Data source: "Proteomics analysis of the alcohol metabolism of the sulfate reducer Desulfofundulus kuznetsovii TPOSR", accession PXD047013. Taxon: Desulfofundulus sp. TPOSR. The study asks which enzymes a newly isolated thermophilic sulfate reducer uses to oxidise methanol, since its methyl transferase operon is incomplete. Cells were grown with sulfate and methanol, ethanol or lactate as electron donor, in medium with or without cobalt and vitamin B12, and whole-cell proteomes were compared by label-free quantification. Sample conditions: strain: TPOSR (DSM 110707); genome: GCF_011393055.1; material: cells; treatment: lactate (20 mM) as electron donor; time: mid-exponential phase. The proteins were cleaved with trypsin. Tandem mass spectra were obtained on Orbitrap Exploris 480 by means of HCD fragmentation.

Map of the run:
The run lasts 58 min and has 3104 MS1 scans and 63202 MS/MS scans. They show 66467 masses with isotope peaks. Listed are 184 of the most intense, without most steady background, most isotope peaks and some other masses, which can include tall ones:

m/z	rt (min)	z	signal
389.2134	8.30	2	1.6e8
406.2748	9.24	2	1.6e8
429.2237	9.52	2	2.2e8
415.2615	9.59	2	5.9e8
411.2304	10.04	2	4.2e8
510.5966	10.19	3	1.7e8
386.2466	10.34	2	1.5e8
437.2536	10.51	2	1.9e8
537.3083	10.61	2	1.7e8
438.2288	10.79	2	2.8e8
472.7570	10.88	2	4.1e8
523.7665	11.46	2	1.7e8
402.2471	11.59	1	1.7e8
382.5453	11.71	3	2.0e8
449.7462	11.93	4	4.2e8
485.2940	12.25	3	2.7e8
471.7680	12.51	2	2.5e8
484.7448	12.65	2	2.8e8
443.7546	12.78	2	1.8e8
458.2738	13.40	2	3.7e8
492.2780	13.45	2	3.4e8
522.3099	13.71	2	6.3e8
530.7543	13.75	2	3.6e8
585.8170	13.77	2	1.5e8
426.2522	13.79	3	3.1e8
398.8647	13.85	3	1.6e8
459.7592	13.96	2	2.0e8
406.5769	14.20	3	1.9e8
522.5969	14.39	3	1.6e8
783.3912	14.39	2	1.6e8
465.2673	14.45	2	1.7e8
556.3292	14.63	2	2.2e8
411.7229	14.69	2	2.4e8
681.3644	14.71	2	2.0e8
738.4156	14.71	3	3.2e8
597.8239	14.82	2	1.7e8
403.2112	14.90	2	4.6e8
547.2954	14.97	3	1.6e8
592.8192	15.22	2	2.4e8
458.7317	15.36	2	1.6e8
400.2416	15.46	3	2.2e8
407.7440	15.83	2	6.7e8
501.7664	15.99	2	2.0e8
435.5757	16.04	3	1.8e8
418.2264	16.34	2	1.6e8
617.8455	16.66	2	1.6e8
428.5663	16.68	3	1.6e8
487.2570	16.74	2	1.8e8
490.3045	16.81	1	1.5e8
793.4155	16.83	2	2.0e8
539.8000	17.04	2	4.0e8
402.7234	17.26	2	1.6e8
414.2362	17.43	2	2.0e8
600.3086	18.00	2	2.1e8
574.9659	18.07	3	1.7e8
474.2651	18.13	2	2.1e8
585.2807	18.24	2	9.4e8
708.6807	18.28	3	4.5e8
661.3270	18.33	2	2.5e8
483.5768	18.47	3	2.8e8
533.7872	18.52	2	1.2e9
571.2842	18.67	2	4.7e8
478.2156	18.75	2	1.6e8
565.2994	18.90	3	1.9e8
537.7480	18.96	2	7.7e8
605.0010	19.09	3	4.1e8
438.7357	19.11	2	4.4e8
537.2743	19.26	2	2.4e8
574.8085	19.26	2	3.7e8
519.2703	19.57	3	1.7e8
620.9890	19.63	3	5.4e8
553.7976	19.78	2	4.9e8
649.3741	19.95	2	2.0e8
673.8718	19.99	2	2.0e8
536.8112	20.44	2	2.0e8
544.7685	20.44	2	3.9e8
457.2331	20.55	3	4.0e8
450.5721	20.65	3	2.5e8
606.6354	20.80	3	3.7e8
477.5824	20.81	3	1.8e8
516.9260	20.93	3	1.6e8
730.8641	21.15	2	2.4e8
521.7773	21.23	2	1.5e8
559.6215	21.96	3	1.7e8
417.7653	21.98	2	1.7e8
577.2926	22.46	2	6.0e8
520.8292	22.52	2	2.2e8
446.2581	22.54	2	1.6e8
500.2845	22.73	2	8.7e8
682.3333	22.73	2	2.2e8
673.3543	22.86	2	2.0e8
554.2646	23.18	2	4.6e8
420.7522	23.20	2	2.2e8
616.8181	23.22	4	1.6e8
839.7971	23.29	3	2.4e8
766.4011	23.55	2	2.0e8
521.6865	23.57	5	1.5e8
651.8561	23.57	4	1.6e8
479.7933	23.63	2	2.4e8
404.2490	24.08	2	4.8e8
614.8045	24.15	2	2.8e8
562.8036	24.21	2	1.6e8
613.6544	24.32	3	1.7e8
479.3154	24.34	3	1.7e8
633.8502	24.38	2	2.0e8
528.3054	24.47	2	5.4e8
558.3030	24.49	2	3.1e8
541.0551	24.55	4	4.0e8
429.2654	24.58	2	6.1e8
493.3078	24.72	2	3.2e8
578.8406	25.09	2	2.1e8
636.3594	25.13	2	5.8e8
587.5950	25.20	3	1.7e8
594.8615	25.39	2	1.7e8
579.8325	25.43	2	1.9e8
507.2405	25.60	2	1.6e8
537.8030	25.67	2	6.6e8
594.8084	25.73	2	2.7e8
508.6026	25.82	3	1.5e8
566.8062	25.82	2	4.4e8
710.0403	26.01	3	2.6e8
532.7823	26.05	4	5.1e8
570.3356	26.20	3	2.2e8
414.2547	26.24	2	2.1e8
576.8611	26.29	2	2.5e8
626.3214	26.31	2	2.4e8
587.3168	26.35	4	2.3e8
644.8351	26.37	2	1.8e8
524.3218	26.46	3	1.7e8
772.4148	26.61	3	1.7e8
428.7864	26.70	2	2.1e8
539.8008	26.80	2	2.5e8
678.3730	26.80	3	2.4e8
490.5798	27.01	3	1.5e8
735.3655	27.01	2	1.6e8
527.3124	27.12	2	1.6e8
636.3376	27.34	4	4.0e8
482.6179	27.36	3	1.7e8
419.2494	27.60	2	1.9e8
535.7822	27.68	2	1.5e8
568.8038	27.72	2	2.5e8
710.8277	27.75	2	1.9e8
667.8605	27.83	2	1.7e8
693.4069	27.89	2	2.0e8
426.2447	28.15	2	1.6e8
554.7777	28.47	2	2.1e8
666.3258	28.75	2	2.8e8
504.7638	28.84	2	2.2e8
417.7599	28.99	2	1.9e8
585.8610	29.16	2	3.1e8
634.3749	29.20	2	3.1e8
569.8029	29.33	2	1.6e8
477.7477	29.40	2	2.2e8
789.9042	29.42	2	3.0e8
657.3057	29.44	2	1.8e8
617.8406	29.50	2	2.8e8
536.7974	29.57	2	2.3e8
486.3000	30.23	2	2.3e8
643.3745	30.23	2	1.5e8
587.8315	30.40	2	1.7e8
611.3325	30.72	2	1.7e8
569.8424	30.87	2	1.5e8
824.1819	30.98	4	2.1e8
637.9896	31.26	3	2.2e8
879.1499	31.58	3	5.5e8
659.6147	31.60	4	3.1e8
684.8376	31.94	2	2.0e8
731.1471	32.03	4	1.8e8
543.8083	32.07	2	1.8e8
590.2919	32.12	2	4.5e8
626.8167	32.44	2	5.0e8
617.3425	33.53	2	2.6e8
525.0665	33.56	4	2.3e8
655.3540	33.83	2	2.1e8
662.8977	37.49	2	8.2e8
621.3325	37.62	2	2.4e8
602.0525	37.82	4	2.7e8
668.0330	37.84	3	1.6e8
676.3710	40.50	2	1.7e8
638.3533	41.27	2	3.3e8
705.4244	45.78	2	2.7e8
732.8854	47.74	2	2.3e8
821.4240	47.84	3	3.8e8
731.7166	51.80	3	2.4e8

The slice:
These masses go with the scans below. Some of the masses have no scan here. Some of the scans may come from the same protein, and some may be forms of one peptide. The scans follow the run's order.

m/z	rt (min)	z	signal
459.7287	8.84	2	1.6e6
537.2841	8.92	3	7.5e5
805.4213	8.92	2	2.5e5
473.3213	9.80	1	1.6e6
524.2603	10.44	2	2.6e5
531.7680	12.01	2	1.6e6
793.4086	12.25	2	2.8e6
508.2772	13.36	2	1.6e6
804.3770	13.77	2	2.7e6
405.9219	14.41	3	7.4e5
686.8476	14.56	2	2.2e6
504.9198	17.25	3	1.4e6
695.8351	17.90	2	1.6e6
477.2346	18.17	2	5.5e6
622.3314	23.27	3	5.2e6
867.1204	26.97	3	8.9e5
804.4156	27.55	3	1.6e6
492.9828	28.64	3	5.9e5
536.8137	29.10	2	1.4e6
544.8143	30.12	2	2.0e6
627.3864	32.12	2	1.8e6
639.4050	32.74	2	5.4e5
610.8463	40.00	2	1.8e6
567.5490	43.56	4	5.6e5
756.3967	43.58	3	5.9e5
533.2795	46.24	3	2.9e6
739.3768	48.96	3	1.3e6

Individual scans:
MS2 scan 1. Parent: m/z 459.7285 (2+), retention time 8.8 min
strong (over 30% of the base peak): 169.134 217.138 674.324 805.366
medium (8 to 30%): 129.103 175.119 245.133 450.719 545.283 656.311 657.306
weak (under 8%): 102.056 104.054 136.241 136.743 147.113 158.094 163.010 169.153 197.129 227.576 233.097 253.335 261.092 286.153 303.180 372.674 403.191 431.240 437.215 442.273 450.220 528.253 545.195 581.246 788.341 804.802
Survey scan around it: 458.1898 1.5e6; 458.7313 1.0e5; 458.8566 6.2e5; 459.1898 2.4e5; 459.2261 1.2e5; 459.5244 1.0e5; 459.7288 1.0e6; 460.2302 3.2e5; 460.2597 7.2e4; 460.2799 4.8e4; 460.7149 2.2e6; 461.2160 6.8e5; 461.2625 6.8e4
Identified fragments: [(175.12, "y1 +R"), (303.18, "y2 +Q"), (431.24, "y3 +Q"), (545.28, "y4 +N"), (674.32, "y5 +E"), (805.37, "y6 +M"), (403.19, "y6^2+"), (245.13, "b2 +LM"), (158.09, "y1-NH3"), (286.15, "y2-NH3"), (528.25, "y4-NH3"), (656.31, "y5-H2O"), (657.31, "y5-NH3"), (788.34, "y6-NH3"), (217.14, "a2"), (450.72, "precursor-H2O^2+"), (233.10, "int ME-CO"), (261.09, "int ME"), (102.06, "imm(E)"), (104.05, "imm(M)")]
Shortlist:
- LMENQQR [very strong]

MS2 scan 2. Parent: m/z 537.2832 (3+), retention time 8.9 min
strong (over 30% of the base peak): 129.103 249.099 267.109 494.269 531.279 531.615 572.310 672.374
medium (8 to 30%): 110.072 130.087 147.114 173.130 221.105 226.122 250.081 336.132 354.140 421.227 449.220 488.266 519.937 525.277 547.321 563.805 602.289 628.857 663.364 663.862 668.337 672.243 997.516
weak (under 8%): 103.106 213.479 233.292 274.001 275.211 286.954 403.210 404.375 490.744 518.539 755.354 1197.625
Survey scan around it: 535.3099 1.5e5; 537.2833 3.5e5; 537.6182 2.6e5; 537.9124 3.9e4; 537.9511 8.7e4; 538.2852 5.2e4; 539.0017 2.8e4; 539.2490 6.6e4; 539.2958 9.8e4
Identified fragments: [(147.11, "y1 +K"), (275.21, "y2 +K"), (547.32, "y5 +ASN"), (572.31, "y10^2+"), (628.86, "y11^2+ +L"), (672.37, "y12^2+ +S"), (494.27, "y13^3+ +H"), (267.11, "b2 +EH"), (354.14, "b3 +S"), (129.10, "y1-H2O"), (130.09, "y1-NH3"), (563.81, "y10-NH3^2+"), (663.36, "y12-H2O^2+"), (663.86, "y12-NH3^2+"), (249.10, "b2-H2O"), (336.13, "b3-H2O"), (449.22, "b4-H2O"), (602.29, "b11-H2O^2+"), (531.28, "precursor-H2O^3+"), (531.62, "precursor-NH3^3+"), (668.34, "int PVREDA"), (110.07, "imm(H)")]
Shortlist:
- EHSLPVREDASNKK [strong]

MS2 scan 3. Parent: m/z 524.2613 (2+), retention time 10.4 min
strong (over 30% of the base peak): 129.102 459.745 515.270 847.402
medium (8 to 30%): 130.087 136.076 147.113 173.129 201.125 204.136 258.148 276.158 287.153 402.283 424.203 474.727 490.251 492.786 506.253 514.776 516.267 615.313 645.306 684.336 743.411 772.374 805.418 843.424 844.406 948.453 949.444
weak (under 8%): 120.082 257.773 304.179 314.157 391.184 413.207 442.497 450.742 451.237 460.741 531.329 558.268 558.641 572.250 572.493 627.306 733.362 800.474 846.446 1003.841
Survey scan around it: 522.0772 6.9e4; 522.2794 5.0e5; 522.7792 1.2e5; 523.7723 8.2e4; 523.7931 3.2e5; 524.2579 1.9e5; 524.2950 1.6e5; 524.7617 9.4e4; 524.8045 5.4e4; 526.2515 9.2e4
Identified fragments: [(147.11, "y1 +K"), (276.16, "y2 +E"), (391.18, "y3 +N[Deamidated]"), (490.25, "y4 +V"), (627.31, "y5 +H"), (314.16, "y5^2+"), (684.34, "y6 +G"), (847.40, "y7 +Y"), (424.20, "y7^2+"), (948.45, "y8 +T"), (474.73, "y8^2+"), (201.13, "b2 +VT"), (558.27, "b5 +YGH"), (772.37, "b7 +VN[Deamidated]"), (129.10, "y1-H2O"), (130.09, "y1-NH3"), (258.15, "y2-H2O"), (173.13, "a2"), (136.08, "imm(Y)")]
Shortlist:
- VTYGHVN[Deamidated]EK [very strong]

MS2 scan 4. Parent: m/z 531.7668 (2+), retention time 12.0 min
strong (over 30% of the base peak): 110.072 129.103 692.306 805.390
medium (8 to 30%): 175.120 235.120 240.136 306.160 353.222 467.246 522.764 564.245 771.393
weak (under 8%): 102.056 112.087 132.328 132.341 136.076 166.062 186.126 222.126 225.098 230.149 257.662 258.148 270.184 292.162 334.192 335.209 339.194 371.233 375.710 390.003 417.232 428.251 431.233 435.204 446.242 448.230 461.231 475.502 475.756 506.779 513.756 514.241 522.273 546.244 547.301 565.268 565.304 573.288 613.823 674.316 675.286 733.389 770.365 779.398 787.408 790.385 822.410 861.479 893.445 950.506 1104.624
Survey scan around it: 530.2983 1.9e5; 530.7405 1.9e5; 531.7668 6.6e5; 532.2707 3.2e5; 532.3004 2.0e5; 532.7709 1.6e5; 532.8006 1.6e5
Identified fragments: [(175.12, "y1 +R"), (306.16, "y2 +M"), (435.20, "y3 +E"), (564.25, "y4 +E"), (692.31, "y5 +Q"), (805.39, "y6 +L"), (467.25, "y7^2+ +K"), (258.15, "b2 +EK"), (371.23, "b3 +L"), (675.29, "y5-NH3"), (240.14, "b2-H2O"), (353.22, "b3-H2O"), (102.06, "a1"), (230.15, "a2"), (522.76, "precursor-H2O^2+"), (112.09, "imm(R-NH3)")]
Shortlist:
- EKLQEEMR [very strong]

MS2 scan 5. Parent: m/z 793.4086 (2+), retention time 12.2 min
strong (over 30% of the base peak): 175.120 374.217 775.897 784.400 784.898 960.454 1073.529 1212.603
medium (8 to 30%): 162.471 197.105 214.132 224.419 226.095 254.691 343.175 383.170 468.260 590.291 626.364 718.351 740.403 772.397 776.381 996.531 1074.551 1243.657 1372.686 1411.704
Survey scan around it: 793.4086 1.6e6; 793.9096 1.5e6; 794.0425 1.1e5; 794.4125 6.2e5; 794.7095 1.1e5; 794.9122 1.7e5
Identified fragments: [(175.12, "y1 +R"), (374.22, "y3 +QA"), (590.29, "y5 +SE"), (718.35, "y6 +Q"), (960.45, "y8 +NQ"), (1073.53, "y9 +I"), (1243.66, "y11 +GI"), (1372.69, "y12 +E"), (214.13, "b2 +GR"), (343.18, "b3 +E"), (626.36, "b6 +GII"), (740.40, "b7 +N"), (996.53, "b9 +QQ"), (1212.60, "b11 +SE"), (1411.70, "b13 +QA"), (197.11, "b2-NH3"), (383.17, "b4-NH3"), (784.40, "precursor-H2O^2+"), (784.90, "precursor-NH3^2+")]
Shortlist:
- GREGIINQQSEQAR [very strong]

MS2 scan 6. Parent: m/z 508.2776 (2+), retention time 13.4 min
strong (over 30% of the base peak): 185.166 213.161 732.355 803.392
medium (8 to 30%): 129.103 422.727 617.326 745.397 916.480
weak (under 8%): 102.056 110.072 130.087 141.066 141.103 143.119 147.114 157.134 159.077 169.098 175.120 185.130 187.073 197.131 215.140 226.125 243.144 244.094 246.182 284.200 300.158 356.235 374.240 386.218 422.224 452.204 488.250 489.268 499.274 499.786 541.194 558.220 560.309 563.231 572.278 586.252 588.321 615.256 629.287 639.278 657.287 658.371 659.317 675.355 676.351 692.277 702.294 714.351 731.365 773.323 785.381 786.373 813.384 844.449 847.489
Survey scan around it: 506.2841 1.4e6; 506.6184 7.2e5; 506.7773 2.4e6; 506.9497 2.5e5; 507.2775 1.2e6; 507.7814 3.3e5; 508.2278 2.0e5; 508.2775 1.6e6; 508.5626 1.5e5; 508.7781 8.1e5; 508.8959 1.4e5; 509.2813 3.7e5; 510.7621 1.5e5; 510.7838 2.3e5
Identified fragments: [(147.11, "y1 +K"), (246.18, "y2 +V"), (374.24, "y3 +Q"), (489.27, "y4 +D"), (560.31, "y5 +A"), (617.33, "y6 +G"), (732.36, "y7 +D"), (803.39, "y8 +A"), (916.48, "y9 +L"), (213.16, "b2 +VL"), (284.20, "b3 +A"), (129.10, "y1-H2O"), (130.09, "y1-NH3"), (300.16, "y6-H2O^2+"), (714.35, "y7-H2O"), (785.38, "y8-H2O"), (786.37, "y8-NH3"), (185.17, "a2"), (499.27, "precursor-H2O^2+"), (157.13, "int LA-CO"), (159.08, "int AD-CO"), (185.13, "int LA"), (187.07, "int AD"), (244.09, "int DQ")]
Shortlist:
- VLADGADQVK [very strong]

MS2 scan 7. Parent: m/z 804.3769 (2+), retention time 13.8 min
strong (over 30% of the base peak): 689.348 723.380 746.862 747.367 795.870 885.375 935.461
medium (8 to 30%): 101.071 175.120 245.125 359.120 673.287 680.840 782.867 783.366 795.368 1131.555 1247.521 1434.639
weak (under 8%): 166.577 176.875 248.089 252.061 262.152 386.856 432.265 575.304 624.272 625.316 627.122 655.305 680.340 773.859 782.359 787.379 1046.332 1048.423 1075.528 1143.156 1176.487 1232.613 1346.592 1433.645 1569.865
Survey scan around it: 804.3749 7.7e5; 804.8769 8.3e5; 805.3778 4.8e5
Identified fragments: [(175.12, "y1 +R"), (262.15, "y2 +S"), (432.27, "y4 +AV"), (723.38, "y6 +YQ"), (935.46, "y8 +PD"), (625.32, "y11^2+ +TGR"), (689.35, "y12^2+ +Q"), (746.86, "y13^2+ +D"), (359.12, "b3 +DDQ"), (673.29, "b6 +TGR"), (885.38, "b8 +PD"), (1048.42, "b9 +Y"), (1176.49, "b10 +Q"), (1247.52, "b11 +A"), (624.27, "b11^2+"), (1346.59, "b12 +V"), (1433.65, "b13 +S"), (245.13, "y2-NH3"), (1131.56, "y10-NH3"), (1232.61, "y11-NH3"), (680.34, "y12-H2O^2+"), (680.84, "y12-NH3^2+"), (795.37, "precursor-H2O^2+"), (795.87, "precursor-NH3^2+"), (101.07, "imm(Q)"), (747.37, "y13^2+ isotope"), (1434.64, "b13 isotope")]
Shortlist:
- DDQTGRPDYQAVSR [very strong]

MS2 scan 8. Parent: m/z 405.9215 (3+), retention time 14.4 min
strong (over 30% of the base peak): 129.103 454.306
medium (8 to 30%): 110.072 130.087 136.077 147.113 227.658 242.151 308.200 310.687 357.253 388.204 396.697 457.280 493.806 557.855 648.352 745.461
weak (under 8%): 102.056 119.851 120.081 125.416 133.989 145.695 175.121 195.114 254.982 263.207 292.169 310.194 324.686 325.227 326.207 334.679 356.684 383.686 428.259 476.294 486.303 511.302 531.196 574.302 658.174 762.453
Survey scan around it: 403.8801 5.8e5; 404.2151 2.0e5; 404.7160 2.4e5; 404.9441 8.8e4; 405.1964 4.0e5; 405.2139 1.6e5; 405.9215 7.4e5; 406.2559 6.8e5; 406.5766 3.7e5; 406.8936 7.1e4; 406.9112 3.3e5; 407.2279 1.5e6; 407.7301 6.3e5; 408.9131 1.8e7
Identified fragments: [(147.11, "y1 +K"), (357.25, "y3 +PI"), (454.31, "y4 +P"), (227.66, "y4^2+"), (745.46, "y6 +YK"), (493.81, "y8^2+ +LQ"), (557.86, "y9^2+ +K"), (762.45, "b6"), (129.10, "y1-H2O"), (130.09, "y1-NH3"), (325.23, "b3-H2O"), (326.21, "b3-NH3"), (308.20, "int PPI"), (136.08, "imm(Y)")]
Shortlist:
- TKLQYKPPIK [very strong]

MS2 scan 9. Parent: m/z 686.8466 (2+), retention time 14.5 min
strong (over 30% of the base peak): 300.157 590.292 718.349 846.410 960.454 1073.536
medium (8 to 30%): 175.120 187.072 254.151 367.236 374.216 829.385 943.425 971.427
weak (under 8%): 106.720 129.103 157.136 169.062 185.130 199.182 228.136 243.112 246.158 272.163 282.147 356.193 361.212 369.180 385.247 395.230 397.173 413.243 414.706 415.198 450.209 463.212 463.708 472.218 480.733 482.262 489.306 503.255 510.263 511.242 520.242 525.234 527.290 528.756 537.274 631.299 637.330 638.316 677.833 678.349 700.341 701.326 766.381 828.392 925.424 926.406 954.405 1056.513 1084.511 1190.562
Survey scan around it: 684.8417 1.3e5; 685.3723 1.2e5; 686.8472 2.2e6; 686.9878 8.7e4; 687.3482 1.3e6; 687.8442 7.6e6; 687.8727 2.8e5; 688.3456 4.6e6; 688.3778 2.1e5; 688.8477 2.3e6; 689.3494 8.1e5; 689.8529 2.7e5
Against scan 5, this peptide measures about 213.12 Da lighter. Shared peaks include that scan's y1, y3, y5, y6, y8 and y9. Moved by the same mass: scan 5's b6 to 413.24 (b4 here), b7 to 527.29 (b5 here).
Identified fragments: [(175.12, "y1 +R"), (246.16, "y2 +A"), (374.22, "y3 +Q"), (503.26, "y4 +E"), (590.29, "y5 +S"), (718.35, "y6 +Q"), (846.41, "y7 +Q"), (960.45, "y8 +N"), (480.73, "y8^2+"), (1073.54, "y9 +I"), (537.27, "y9^2+"), (187.07, "b2 +EG"), (300.16, "b3 +I"), (413.24, "b4 +I"), (527.29, "b5 +N"), (700.34, "y6-H2O"), (701.33, "y6-NH3"), (828.39, "y7-H2O"), (829.39, "y7-NH3"), (414.71, "y7-H2O^2+"), (415.20, "y7-NH3^2+"), (943.43, "y8-NH3"), (472.22, "y8-NH3^2+"), (1056.51, "y9-NH3"), (528.76, "y9-NH3^2+"), (169.06, "b2-H2O"), (282.15, "b3-H2O"), (395.23, "b4-H2O"), (510.26, "b5-NH3"), (637.33, "b6-H2O"), (638.32, "b6-NH3"), (766.38, "b7-NH3"), (272.16, "a3"), (385.25, "a4"), (677.83, "precursor-H2O^2+"), (228.14, "int IN"), (243.11, "int NQ"), (356.19, "int INQ")]
Shortlist:
- EGIINQQSEQAR [very strong]

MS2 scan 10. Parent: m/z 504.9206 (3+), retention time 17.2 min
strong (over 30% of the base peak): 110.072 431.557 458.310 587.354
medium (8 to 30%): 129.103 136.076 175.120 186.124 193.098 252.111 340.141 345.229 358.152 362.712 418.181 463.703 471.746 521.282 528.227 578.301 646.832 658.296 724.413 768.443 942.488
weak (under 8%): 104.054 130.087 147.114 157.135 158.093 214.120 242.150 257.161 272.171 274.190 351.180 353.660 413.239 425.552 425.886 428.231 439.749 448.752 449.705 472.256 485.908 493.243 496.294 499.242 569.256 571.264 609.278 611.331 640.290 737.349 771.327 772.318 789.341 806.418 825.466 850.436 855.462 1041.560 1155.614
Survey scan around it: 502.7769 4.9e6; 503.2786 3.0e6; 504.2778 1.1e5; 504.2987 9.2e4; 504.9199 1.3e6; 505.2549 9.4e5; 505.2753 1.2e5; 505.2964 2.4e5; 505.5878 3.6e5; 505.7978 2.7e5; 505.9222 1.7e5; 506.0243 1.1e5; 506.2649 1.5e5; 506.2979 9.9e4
Identified fragments: [(175.12, "y1 +R"), (274.19, "y2 +V"), (345.23, "y3 +A"), (458.31, "y4 +I"), (587.35, "y5 +E"), (724.41, "y6 +H"), (362.71, "y6^2+"), (855.46, "y7 +M"), (428.23, "y7^2+"), (942.49, "y8 +S"), (471.75, "y8^2+"), (1041.56, "y9 +V"), (521.28, "y9^2+"), (1155.61, "y10 +N"), (578.30, "y10^2+"), (646.83, "y11^2+ +H"), (431.56, "y11^3+"), (358.15, "b3 +GYH"), (571.26, "b5 +NV"), (658.30, "b6 +S"), (789.34, "b7 +M"), (463.70, "b8^2+ +H"), (528.23, "b9^2+ +E"), (158.09, "y1-NH3"), (257.16, "y2-NH3"), (340.14, "b3-H2O"), (640.29, "b6-H2O"), (771.33, "b7-H2O"), (772.32, "b7-NH3"), (193.10, "a2"), (499.24, "precursor-NH3^3+"), (186.12, "int NV-CO"), (214.12, "int NV"), (252.11, "int HN"), (351.18, "int HNV"), (413.24, "int EIAV"), (104.05, "imm(M)"), (110.07, "imm(H)"), (136.08, "imm(Y)")]
Shortlist:
- GYHNVSMHEIAVR [very strong]

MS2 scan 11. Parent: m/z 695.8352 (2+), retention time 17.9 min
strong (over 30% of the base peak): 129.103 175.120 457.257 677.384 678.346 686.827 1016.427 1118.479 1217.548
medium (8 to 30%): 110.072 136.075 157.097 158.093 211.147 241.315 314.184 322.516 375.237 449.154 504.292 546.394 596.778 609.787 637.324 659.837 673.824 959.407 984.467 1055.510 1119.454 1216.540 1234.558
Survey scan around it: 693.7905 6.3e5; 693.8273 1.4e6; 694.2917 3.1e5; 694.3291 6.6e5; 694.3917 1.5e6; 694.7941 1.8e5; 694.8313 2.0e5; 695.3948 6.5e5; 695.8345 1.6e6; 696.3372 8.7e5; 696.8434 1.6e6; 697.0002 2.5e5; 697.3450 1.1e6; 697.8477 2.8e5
Identified fragments: nothing assigned
Shortlist: no confident match

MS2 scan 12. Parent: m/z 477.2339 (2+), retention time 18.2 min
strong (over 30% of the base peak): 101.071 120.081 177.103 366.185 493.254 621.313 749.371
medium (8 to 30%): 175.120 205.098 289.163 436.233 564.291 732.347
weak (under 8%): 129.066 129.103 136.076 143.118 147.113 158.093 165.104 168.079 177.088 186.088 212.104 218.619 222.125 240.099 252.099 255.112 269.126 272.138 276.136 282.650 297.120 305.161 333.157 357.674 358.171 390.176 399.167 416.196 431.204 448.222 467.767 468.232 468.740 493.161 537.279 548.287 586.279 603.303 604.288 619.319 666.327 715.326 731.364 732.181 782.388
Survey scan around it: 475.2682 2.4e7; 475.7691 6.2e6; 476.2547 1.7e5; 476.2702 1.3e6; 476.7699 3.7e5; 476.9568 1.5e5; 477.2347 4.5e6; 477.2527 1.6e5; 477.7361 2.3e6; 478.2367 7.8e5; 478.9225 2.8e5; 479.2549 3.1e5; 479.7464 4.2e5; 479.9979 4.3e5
Identified fragments: [(175.12, "y1 +R"), (289.16, "y2 +N"), (436.23, "y3 +F"), (493.25, "y4 +G"), (564.29, "y5 +A"), (282.65, "y5^2+"), (621.31, "y6 +G"), (749.37, "y7 +Q"), (205.10, "b2 +GF"), (333.16, "b3 +Q"), (390.18, "b4 +G"), (158.09, "y1-NH3"), (272.14, "y2-NH3"), (604.29, "y6-NH3"), (732.35, "y7-NH3"), (177.10, "a2"), (305.16, "a3"), (468.23, "precursor-H2O^2+"), (129.07, "int GA"), (186.09, "int QG"), (276.14, "int FQ"), (101.07, "imm(Q)"), (120.08, "imm(F)")]
Shortlist:
- GFQGAGFNR [very strong]

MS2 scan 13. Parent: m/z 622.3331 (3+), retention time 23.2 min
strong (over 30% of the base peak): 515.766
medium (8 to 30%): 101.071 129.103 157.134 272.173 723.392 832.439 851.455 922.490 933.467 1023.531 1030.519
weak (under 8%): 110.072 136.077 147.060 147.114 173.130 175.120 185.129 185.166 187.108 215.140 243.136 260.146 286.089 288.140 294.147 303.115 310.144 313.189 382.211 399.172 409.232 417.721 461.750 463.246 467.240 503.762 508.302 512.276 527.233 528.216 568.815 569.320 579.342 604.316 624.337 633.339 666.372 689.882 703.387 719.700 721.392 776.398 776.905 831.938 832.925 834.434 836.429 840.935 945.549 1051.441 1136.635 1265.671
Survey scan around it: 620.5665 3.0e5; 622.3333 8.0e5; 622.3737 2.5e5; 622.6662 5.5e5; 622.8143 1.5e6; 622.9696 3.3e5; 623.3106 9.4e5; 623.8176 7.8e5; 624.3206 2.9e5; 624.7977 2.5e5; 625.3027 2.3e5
Identified fragments: nothing assigned
Shortlist: no confident match

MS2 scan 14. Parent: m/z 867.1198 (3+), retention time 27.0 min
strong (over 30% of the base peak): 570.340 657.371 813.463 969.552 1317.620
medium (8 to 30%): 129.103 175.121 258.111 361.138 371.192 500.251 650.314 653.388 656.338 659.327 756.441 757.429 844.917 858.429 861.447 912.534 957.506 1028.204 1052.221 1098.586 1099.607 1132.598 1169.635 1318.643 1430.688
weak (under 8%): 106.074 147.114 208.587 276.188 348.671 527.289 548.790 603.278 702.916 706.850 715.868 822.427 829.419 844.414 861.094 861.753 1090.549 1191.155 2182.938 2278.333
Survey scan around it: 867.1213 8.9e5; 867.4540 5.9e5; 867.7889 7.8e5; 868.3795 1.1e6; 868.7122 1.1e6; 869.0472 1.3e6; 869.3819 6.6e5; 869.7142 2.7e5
Identified fragments: nothing assigned
Shortlist: unknown
Seems to contain ions of: LDRNGVTTVSSGEIAEGVGVSPAQVR, 3+, precursor 866.79. Ions: y1 175.12, y5 570.34, y6 657.37, y7 756.44, y8 813.46, y10 969.55, y11 1098.59, y12 1169.64

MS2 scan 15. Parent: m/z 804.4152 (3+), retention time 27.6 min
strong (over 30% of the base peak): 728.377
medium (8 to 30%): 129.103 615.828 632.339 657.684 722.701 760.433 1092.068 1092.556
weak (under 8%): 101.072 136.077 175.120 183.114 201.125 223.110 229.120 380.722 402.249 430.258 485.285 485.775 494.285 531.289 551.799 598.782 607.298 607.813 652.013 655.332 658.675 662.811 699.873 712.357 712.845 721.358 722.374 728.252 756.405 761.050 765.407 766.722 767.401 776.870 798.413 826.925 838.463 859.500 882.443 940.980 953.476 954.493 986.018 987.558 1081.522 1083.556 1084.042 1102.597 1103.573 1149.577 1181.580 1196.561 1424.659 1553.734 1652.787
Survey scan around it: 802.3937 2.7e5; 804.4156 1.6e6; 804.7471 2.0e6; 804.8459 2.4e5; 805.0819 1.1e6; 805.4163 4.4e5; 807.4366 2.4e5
Identified fragments: [(175.12, "y1 +R"), (402.25, "y3 +VQ"), (531.29, "y4 +E"), (632.34, "y5 +T"), (760.43, "y6 +K"), (380.72, "y6^2+"), (859.50, "y7 +V"), (430.26, "y7^2+"), (987.56, "y8 +Q"), (494.29, "y8^2+"), (1102.60, "y9 +D"), (551.80, "y9^2+"), (615.83, "y11^2+ +GA"), (765.41, "y14^2+ +LAD"), (986.02, "y18^2+"), (1092.07, "y20^2+ +PD"), (728.38, "y20^3+"), (1149.58, "y21^2+ +D"), (766.72, "y21^3+"), (229.12, "b2 +ID"), (882.44, "b8"), (1181.58, "b11 +LAD"), (655.33, "b13^2+ +GA"), (1424.66, "b14 +D"), (712.85, "b14^2+"), (776.87, "b15^2+ +Q"), (940.98, "b18^2+ +VKT"), (485.29, "y8-H2O^2+"), (485.78, "y8-NH3^2+"), (756.41, "y14-H2O^2+"), (1083.56, "y20-NH3^2+"), (201.13, "a2"), (798.41, "precursor-H2O^3+"), (101.07, "imm(Q)")]
Shortlist:
- IDPDGERVLADGADQVKTEVQR [very strong]

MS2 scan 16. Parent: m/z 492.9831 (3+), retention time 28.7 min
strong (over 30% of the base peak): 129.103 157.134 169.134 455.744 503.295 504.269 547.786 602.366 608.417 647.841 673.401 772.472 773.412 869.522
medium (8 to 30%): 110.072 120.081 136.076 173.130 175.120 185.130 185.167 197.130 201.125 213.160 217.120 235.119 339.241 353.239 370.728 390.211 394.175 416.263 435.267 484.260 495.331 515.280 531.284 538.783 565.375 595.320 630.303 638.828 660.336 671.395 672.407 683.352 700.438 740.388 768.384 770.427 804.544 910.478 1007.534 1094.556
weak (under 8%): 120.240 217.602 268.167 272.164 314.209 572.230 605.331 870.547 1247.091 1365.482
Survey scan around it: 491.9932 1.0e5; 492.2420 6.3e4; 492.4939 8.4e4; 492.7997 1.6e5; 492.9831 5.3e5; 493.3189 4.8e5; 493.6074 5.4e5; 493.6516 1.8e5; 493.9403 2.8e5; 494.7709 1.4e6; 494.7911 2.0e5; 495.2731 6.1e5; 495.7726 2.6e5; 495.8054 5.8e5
Identified fragments: [(175.12, "y1 +R"), (390.21, "y3 +NT"), (503.30, "y4 +I"), (602.37, "y5 +V"), (673.40, "y6 +A"), (772.47, "y7 +V"), (869.52, "y8 +P"), (435.27, "y8^2+"), (495.33, "b5"), (608.42, "b6 +L"), (353.24, "b7^2+ +P"), (804.54, "b8 +V"), (268.17, "int PVA")]
Shortlist:
- AKVPVLPVAVINTR [very strong]
Apparently also in the isolation window: ALSLSPHLEDLAGR, 3+, precursor 493.61. Ions: b2 185.13, b3 272.16, y4 416.26, y6 660.34, y8 910.48, y9 1007.53

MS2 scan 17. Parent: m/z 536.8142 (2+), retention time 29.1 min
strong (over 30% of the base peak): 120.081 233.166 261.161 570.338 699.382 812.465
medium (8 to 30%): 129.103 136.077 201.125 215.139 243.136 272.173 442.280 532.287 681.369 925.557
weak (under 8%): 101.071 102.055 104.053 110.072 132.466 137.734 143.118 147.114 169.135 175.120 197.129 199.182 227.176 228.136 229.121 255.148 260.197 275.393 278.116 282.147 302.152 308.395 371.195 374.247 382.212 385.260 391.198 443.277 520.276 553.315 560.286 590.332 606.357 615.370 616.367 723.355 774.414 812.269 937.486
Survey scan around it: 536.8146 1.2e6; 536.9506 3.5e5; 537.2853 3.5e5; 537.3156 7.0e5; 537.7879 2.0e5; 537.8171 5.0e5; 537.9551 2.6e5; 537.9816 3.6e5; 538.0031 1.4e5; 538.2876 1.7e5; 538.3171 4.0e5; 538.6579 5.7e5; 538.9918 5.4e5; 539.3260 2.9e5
Identified fragments: [(175.12, "y1 +R"), (272.17, "y2 +P"), (385.26, "y3 +I"), (442.28, "y4 +G"), (570.34, "y5 +Q"), (699.38, "y6 +E"), (812.47, "y7 +I"), (925.56, "y8 +L"), (261.16, "b2 +FL"), (374.25, "b3 +I"), (255.15, "y2-NH3"), (553.32, "y5-NH3"), (681.37, "y6-H2O"), (233.17, "a2"), (199.18, "int LI-CO"), (215.14, "int IE-CO"), (227.18, "int LI"), (243.14, "int IE"), (371.20, "int IEQ"), (101.07, "imm(Q)"), (102.06, "imm(E)"), (120.08, "imm(F)")]
Shortlist:
- FLIEQGIPR [very strong]

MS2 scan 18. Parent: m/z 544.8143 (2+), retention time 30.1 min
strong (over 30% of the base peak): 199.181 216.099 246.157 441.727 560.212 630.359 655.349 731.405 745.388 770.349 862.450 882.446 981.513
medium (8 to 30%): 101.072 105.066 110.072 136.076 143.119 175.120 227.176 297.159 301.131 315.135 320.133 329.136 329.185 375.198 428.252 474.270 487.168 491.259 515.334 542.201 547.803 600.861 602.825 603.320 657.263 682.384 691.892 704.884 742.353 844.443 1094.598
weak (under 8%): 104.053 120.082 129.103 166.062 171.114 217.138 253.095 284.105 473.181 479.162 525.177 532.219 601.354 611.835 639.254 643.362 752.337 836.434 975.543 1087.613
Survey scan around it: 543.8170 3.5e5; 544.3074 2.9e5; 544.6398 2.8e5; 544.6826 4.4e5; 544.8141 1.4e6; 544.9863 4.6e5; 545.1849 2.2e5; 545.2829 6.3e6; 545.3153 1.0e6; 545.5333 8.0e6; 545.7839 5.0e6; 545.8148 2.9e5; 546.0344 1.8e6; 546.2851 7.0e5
Identified fragments: [(175.12, "y1 +R"), (515.33, "y4 +NIL"), (630.36, "y5 +D"), (731.41, "y6 +T"), (862.45, "y7 +M"), (975.54, "y8 +I"), (227.18, "b2 +LI"), (844.44, "y7-H2O"), (199.18, "a2"), (104.05, "imm(M)")]
Shortlist:
- LIMTDNILR [strong]

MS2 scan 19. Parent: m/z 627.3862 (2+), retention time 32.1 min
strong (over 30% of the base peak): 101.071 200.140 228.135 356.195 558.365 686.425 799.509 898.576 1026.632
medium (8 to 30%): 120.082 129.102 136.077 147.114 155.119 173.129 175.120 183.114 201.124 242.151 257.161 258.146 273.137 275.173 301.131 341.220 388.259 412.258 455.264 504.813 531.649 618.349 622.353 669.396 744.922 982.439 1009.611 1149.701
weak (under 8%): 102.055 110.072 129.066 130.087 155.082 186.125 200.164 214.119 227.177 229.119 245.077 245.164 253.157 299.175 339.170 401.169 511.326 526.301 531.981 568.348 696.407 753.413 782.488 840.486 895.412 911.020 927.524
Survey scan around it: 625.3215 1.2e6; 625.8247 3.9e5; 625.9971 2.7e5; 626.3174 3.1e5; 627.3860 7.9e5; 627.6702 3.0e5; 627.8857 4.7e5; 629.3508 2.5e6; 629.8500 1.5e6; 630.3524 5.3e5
Identified fragments: [(147.11, "y1 +K"), (275.17, "y2 +Q"), (388.26, "y3 +I"), (558.37, "y5 +GL"), (686.43, "y6 +Q"), (799.51, "y7 +I"), (898.58, "y8 +V"), (1026.63, "y9 +Q"), (228.14, "b2 +NL"), (356.20, "b3 +Q"), (455.26, "b4 +V"), (568.35, "b5 +I"), (696.41, "b6 +Q"), (129.10, "y1-H2O"), (130.09, "y1-NH3"), (257.16, "y2-H2O"), (258.15, "y2-NH3"), (669.40, "y6-NH3"), (782.49, "y7-NH3"), (1009.61, "y9-NH3"), (339.17, "b3-NH3"), (200.14, "a2"), (227.18, "int LI"), (242.15, "int LQ"), (299.18, "int IQG"), (341.22, "int LQV"), (412.26, "int IQGL"), (101.07, "imm(Q)")]
Shortlist:
- NLQVIQGLIQK [very strong]

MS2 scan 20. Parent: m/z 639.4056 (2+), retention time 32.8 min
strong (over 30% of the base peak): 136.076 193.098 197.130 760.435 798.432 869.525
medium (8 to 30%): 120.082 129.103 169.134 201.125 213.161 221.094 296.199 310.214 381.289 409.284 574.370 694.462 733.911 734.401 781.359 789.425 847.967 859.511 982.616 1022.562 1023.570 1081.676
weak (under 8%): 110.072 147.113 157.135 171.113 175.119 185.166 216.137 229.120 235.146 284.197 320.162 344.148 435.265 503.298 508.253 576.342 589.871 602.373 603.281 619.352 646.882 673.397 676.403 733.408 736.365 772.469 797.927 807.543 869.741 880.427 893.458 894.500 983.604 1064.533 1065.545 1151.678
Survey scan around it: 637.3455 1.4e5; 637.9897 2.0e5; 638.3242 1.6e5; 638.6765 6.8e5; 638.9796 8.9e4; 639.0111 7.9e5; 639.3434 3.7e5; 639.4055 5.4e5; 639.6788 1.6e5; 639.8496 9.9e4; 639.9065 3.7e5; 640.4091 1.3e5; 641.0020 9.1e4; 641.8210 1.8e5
Against scan 16, the neutral mass is about 199.13 Da lighter. The peaks in common include that scan's y1, y4, y5, y6, y7, y8 and y8^2+. Moved by the same mass: that scan's b5 to 296.20 (b3 here), b6 to 409.28 (b4 here).
Identified fragments: [(175.12, "y1 +R"), (503.30, "y4 +INT"), (602.37, "y5 +V"), (673.40, "y6 +A"), (772.47, "y7 +V"), (869.53, "y8 +P"), (435.27, "y8^2+"), (982.62, "y9 +L"), (1081.68, "y10 +V"), (589.87, "y11^2+ +P"), (197.13, "b2 +VP"), (296.20, "b3 +V"), (409.28, "b4 +L"), (169.13, "a2"), (381.29, "a4"), (284.20, "int AVI"), (310.21, "int PVL")]
Shortlist:
- VPVLPVAVINTR [strong]
- VPVLPVAVLNTR [very weak]
Mass alone cannot separate the I and L versions.
Apparently also in the isolation window: GYVEDLSKYVGETVRAK, 3+, precursor 638.68. Ions: y1 147.11, b2 221.09, b3 320.16, y5 574.37, y7 760.44, y9 1022.56

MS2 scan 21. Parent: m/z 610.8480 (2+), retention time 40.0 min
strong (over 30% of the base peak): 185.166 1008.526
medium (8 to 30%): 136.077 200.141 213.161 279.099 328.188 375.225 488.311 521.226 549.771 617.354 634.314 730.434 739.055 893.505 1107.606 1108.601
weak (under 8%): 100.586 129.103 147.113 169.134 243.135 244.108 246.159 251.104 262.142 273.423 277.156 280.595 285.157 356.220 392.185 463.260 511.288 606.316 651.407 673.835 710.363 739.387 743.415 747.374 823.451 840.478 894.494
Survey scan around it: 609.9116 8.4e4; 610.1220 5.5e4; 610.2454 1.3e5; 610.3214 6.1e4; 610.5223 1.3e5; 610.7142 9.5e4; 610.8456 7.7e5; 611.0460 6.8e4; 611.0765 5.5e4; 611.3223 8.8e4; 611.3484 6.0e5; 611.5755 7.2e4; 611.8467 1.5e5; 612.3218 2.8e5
Identified fragments: [(147.11, "y1 +K"), (262.14, "y2 +D"), (375.23, "y3 +L"), (488.31, "y4 +L"), (617.35, "y5 +E"), (730.43, "y6 +I"), (893.51, "y7 +Y"), (1008.53, "y8 +D"), (1107.61, "y9 +V"), (213.16, "b2 +LV"), (328.19, "b3 +D"), (129.10, "y1-H2O"), (185.17, "a2"), (243.14, "int IE"), (251.10, "int DY-CO"), (277.16, "int YI"), (279.10, "int DY"), (356.22, "int IEL"), (392.19, "int DYI"), (521.23, "int DYIE"), (136.08, "imm(Y)"), (1108.60, "y9 isotope")]
Shortlist:
- LVDYIELLDK [very strong]

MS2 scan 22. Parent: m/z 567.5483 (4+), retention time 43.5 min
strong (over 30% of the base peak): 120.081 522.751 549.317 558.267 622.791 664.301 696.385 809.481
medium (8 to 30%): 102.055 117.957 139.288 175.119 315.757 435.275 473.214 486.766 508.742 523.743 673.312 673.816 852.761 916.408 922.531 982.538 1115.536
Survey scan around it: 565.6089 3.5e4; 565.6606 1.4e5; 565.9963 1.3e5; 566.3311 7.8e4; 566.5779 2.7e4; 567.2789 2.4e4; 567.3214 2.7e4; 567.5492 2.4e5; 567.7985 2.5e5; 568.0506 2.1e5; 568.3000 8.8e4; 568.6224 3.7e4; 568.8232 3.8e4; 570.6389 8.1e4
Identified fragments: [(175.12, "y1 +R"), (435.28, "y3 +FL"), (549.32, "y4 +N"), (696.39, "y5 +F"), (809.48, "y6 +L"), (522.75, "b10^2+"), (1115.54, "b11 +A"), (558.27, "b11^2+"), (622.79, "b12^2+ +E"), (673.31, "b13^2+ +T"), (664.30, "b13-H2O^2+"), (102.06, "imm(E)"), (120.08, "imm(F)"), (673.82, "b13^2+ isotope")]
Shortlist:
- VALGHHADDQAETILFNFLR [strong]

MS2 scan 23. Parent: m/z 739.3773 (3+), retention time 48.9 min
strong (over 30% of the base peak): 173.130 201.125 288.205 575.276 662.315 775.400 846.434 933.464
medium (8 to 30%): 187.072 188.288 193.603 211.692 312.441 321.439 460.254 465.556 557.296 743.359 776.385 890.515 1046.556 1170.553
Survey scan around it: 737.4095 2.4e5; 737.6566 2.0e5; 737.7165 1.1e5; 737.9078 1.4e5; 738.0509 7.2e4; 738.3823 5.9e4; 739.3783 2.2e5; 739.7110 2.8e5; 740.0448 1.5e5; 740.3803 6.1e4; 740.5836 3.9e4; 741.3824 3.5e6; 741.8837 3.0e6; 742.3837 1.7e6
Identified fragments: nothing assigned
Shortlist: none found

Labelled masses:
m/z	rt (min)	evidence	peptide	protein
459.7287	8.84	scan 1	LMENQQR	Nuclease SbcCD subunit C (A0A1M6HAC5)
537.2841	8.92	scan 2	EHSLPVREDASNKK	tilS
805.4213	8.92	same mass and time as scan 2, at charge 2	EHSLPVREDASNKK	tilS
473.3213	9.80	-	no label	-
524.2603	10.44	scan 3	VTYGHVN[Deamidated]EK	NAD(P)-dependent iron-only hydrogenase iron-sulfur protein (A0A1M6EMS8)
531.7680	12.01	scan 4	EKLQEEMR	NAD(P)-dependent iron-only hydrogenase iron-sulfur protein (A0A1M6EMS8)
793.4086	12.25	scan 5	GREGIINQQSEQAR	Nuclease SbcCD subunit C (A0A1M6HAC5)
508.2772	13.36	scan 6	VLADGADQVK	Nuclease SbcCD subunit C (A0A1M6HAC5)
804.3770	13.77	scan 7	DDQTGRPDYQAVSR	1-acyl-sn-glycerol-3-phosphate acyltransferase (A0A1M6HHK8)
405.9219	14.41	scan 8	TKLQYKPPIK	Uncharacterized protein (A0A1M6E0V1)
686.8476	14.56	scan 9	EGIINQQSEQAR	Nuclease SbcCD subunit C (A0A1M6HAC5)
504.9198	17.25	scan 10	GYHNVSMHEIAVR	Transcriptional regulator, TetR family (A0A1M6CQX2)
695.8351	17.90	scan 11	no label	-
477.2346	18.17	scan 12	GFQGAGFNR	Uncharacterized protein (A0A1M6E0V1)
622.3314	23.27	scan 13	no label	-
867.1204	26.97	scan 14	no label	-
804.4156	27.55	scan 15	IDPDGERVLADGADQVKTEVQR	Nuclease SbcCD subunit C (A0A1M6HAC5)
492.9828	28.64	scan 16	AKVPVLPVAVINTR	1-acyl-sn-glycerol-3-phosphate acyltransferase (A0A1M6HHK8)
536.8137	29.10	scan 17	FLIEQGIPR	tilS
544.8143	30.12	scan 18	LIMTDNILR	Uncharacterized protein (A0A1M6E0V1)
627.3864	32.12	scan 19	NLQVIQGLIQK	Uncharacterized protein (A0A1M6E0V1)
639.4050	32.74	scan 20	VPVLPVAVINTR	1-acyl-sn-glycerol-3-phosphate acyltransferase (A0A1M6HHK8)
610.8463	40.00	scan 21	LVDYIELLDK	Uncharacterized protein (A0A1M6E0V1)
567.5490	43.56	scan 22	VALGHHADDQAETILFNFLR	tilS
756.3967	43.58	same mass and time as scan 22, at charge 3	VALGHHADDQAETILFNFLR	tilS
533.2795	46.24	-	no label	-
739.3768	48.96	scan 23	no label	-

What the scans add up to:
- Scans 1, 5, 6, 9 and 15: 5 peptides of Nuclease SbcCD subunit C (SAMN02745219_01960, A0A1M6HAC5, Desulfofundulus thermosubterraneus). These scans cover residues 62-75, 115-136 and 1017-1023 of its 1206 residues.
- Scans 2, 17 and 22: 3 peptides of tRNA(Ile)-lysidine synthase (tilS, A0A1M6DXX4, Desulfofundulus thermosubterraneus). These scans cover residues 125-144, 179-192 and 412-420 of its 469 residues.
- Scans 3 and 4: 2 peptides of NAD(P)-dependent iron-only hydrogenase iron-sulfur protein (SAMN02745219_01252, A0A1M6EMS8, Desulfofundulus thermosubterraneus). These scans cover residues 12-19 and 88-96 of its 118 residues.
- Scans 7, 16 and 20: 3 peptides of 1-acyl-sn-glycerol-3-phosphate acyltransferase (SAMN02745219_02020, A0A1M6HHK8, Desulfofundulus thermosubterraneus). These scans cover residues 134-147 and 166-179 of its 196 residues.
- Scans 8, 12, 18, 19 and 21: 5 peptides of Uncharacterized protein (SAMN02745219_01085, A0A1M6E0V1, Desulfofundulus thermosubterraneus). These scans cover residues 75-84, 140-148, 264-273, 378-388 and 444-452 of its 538 residues.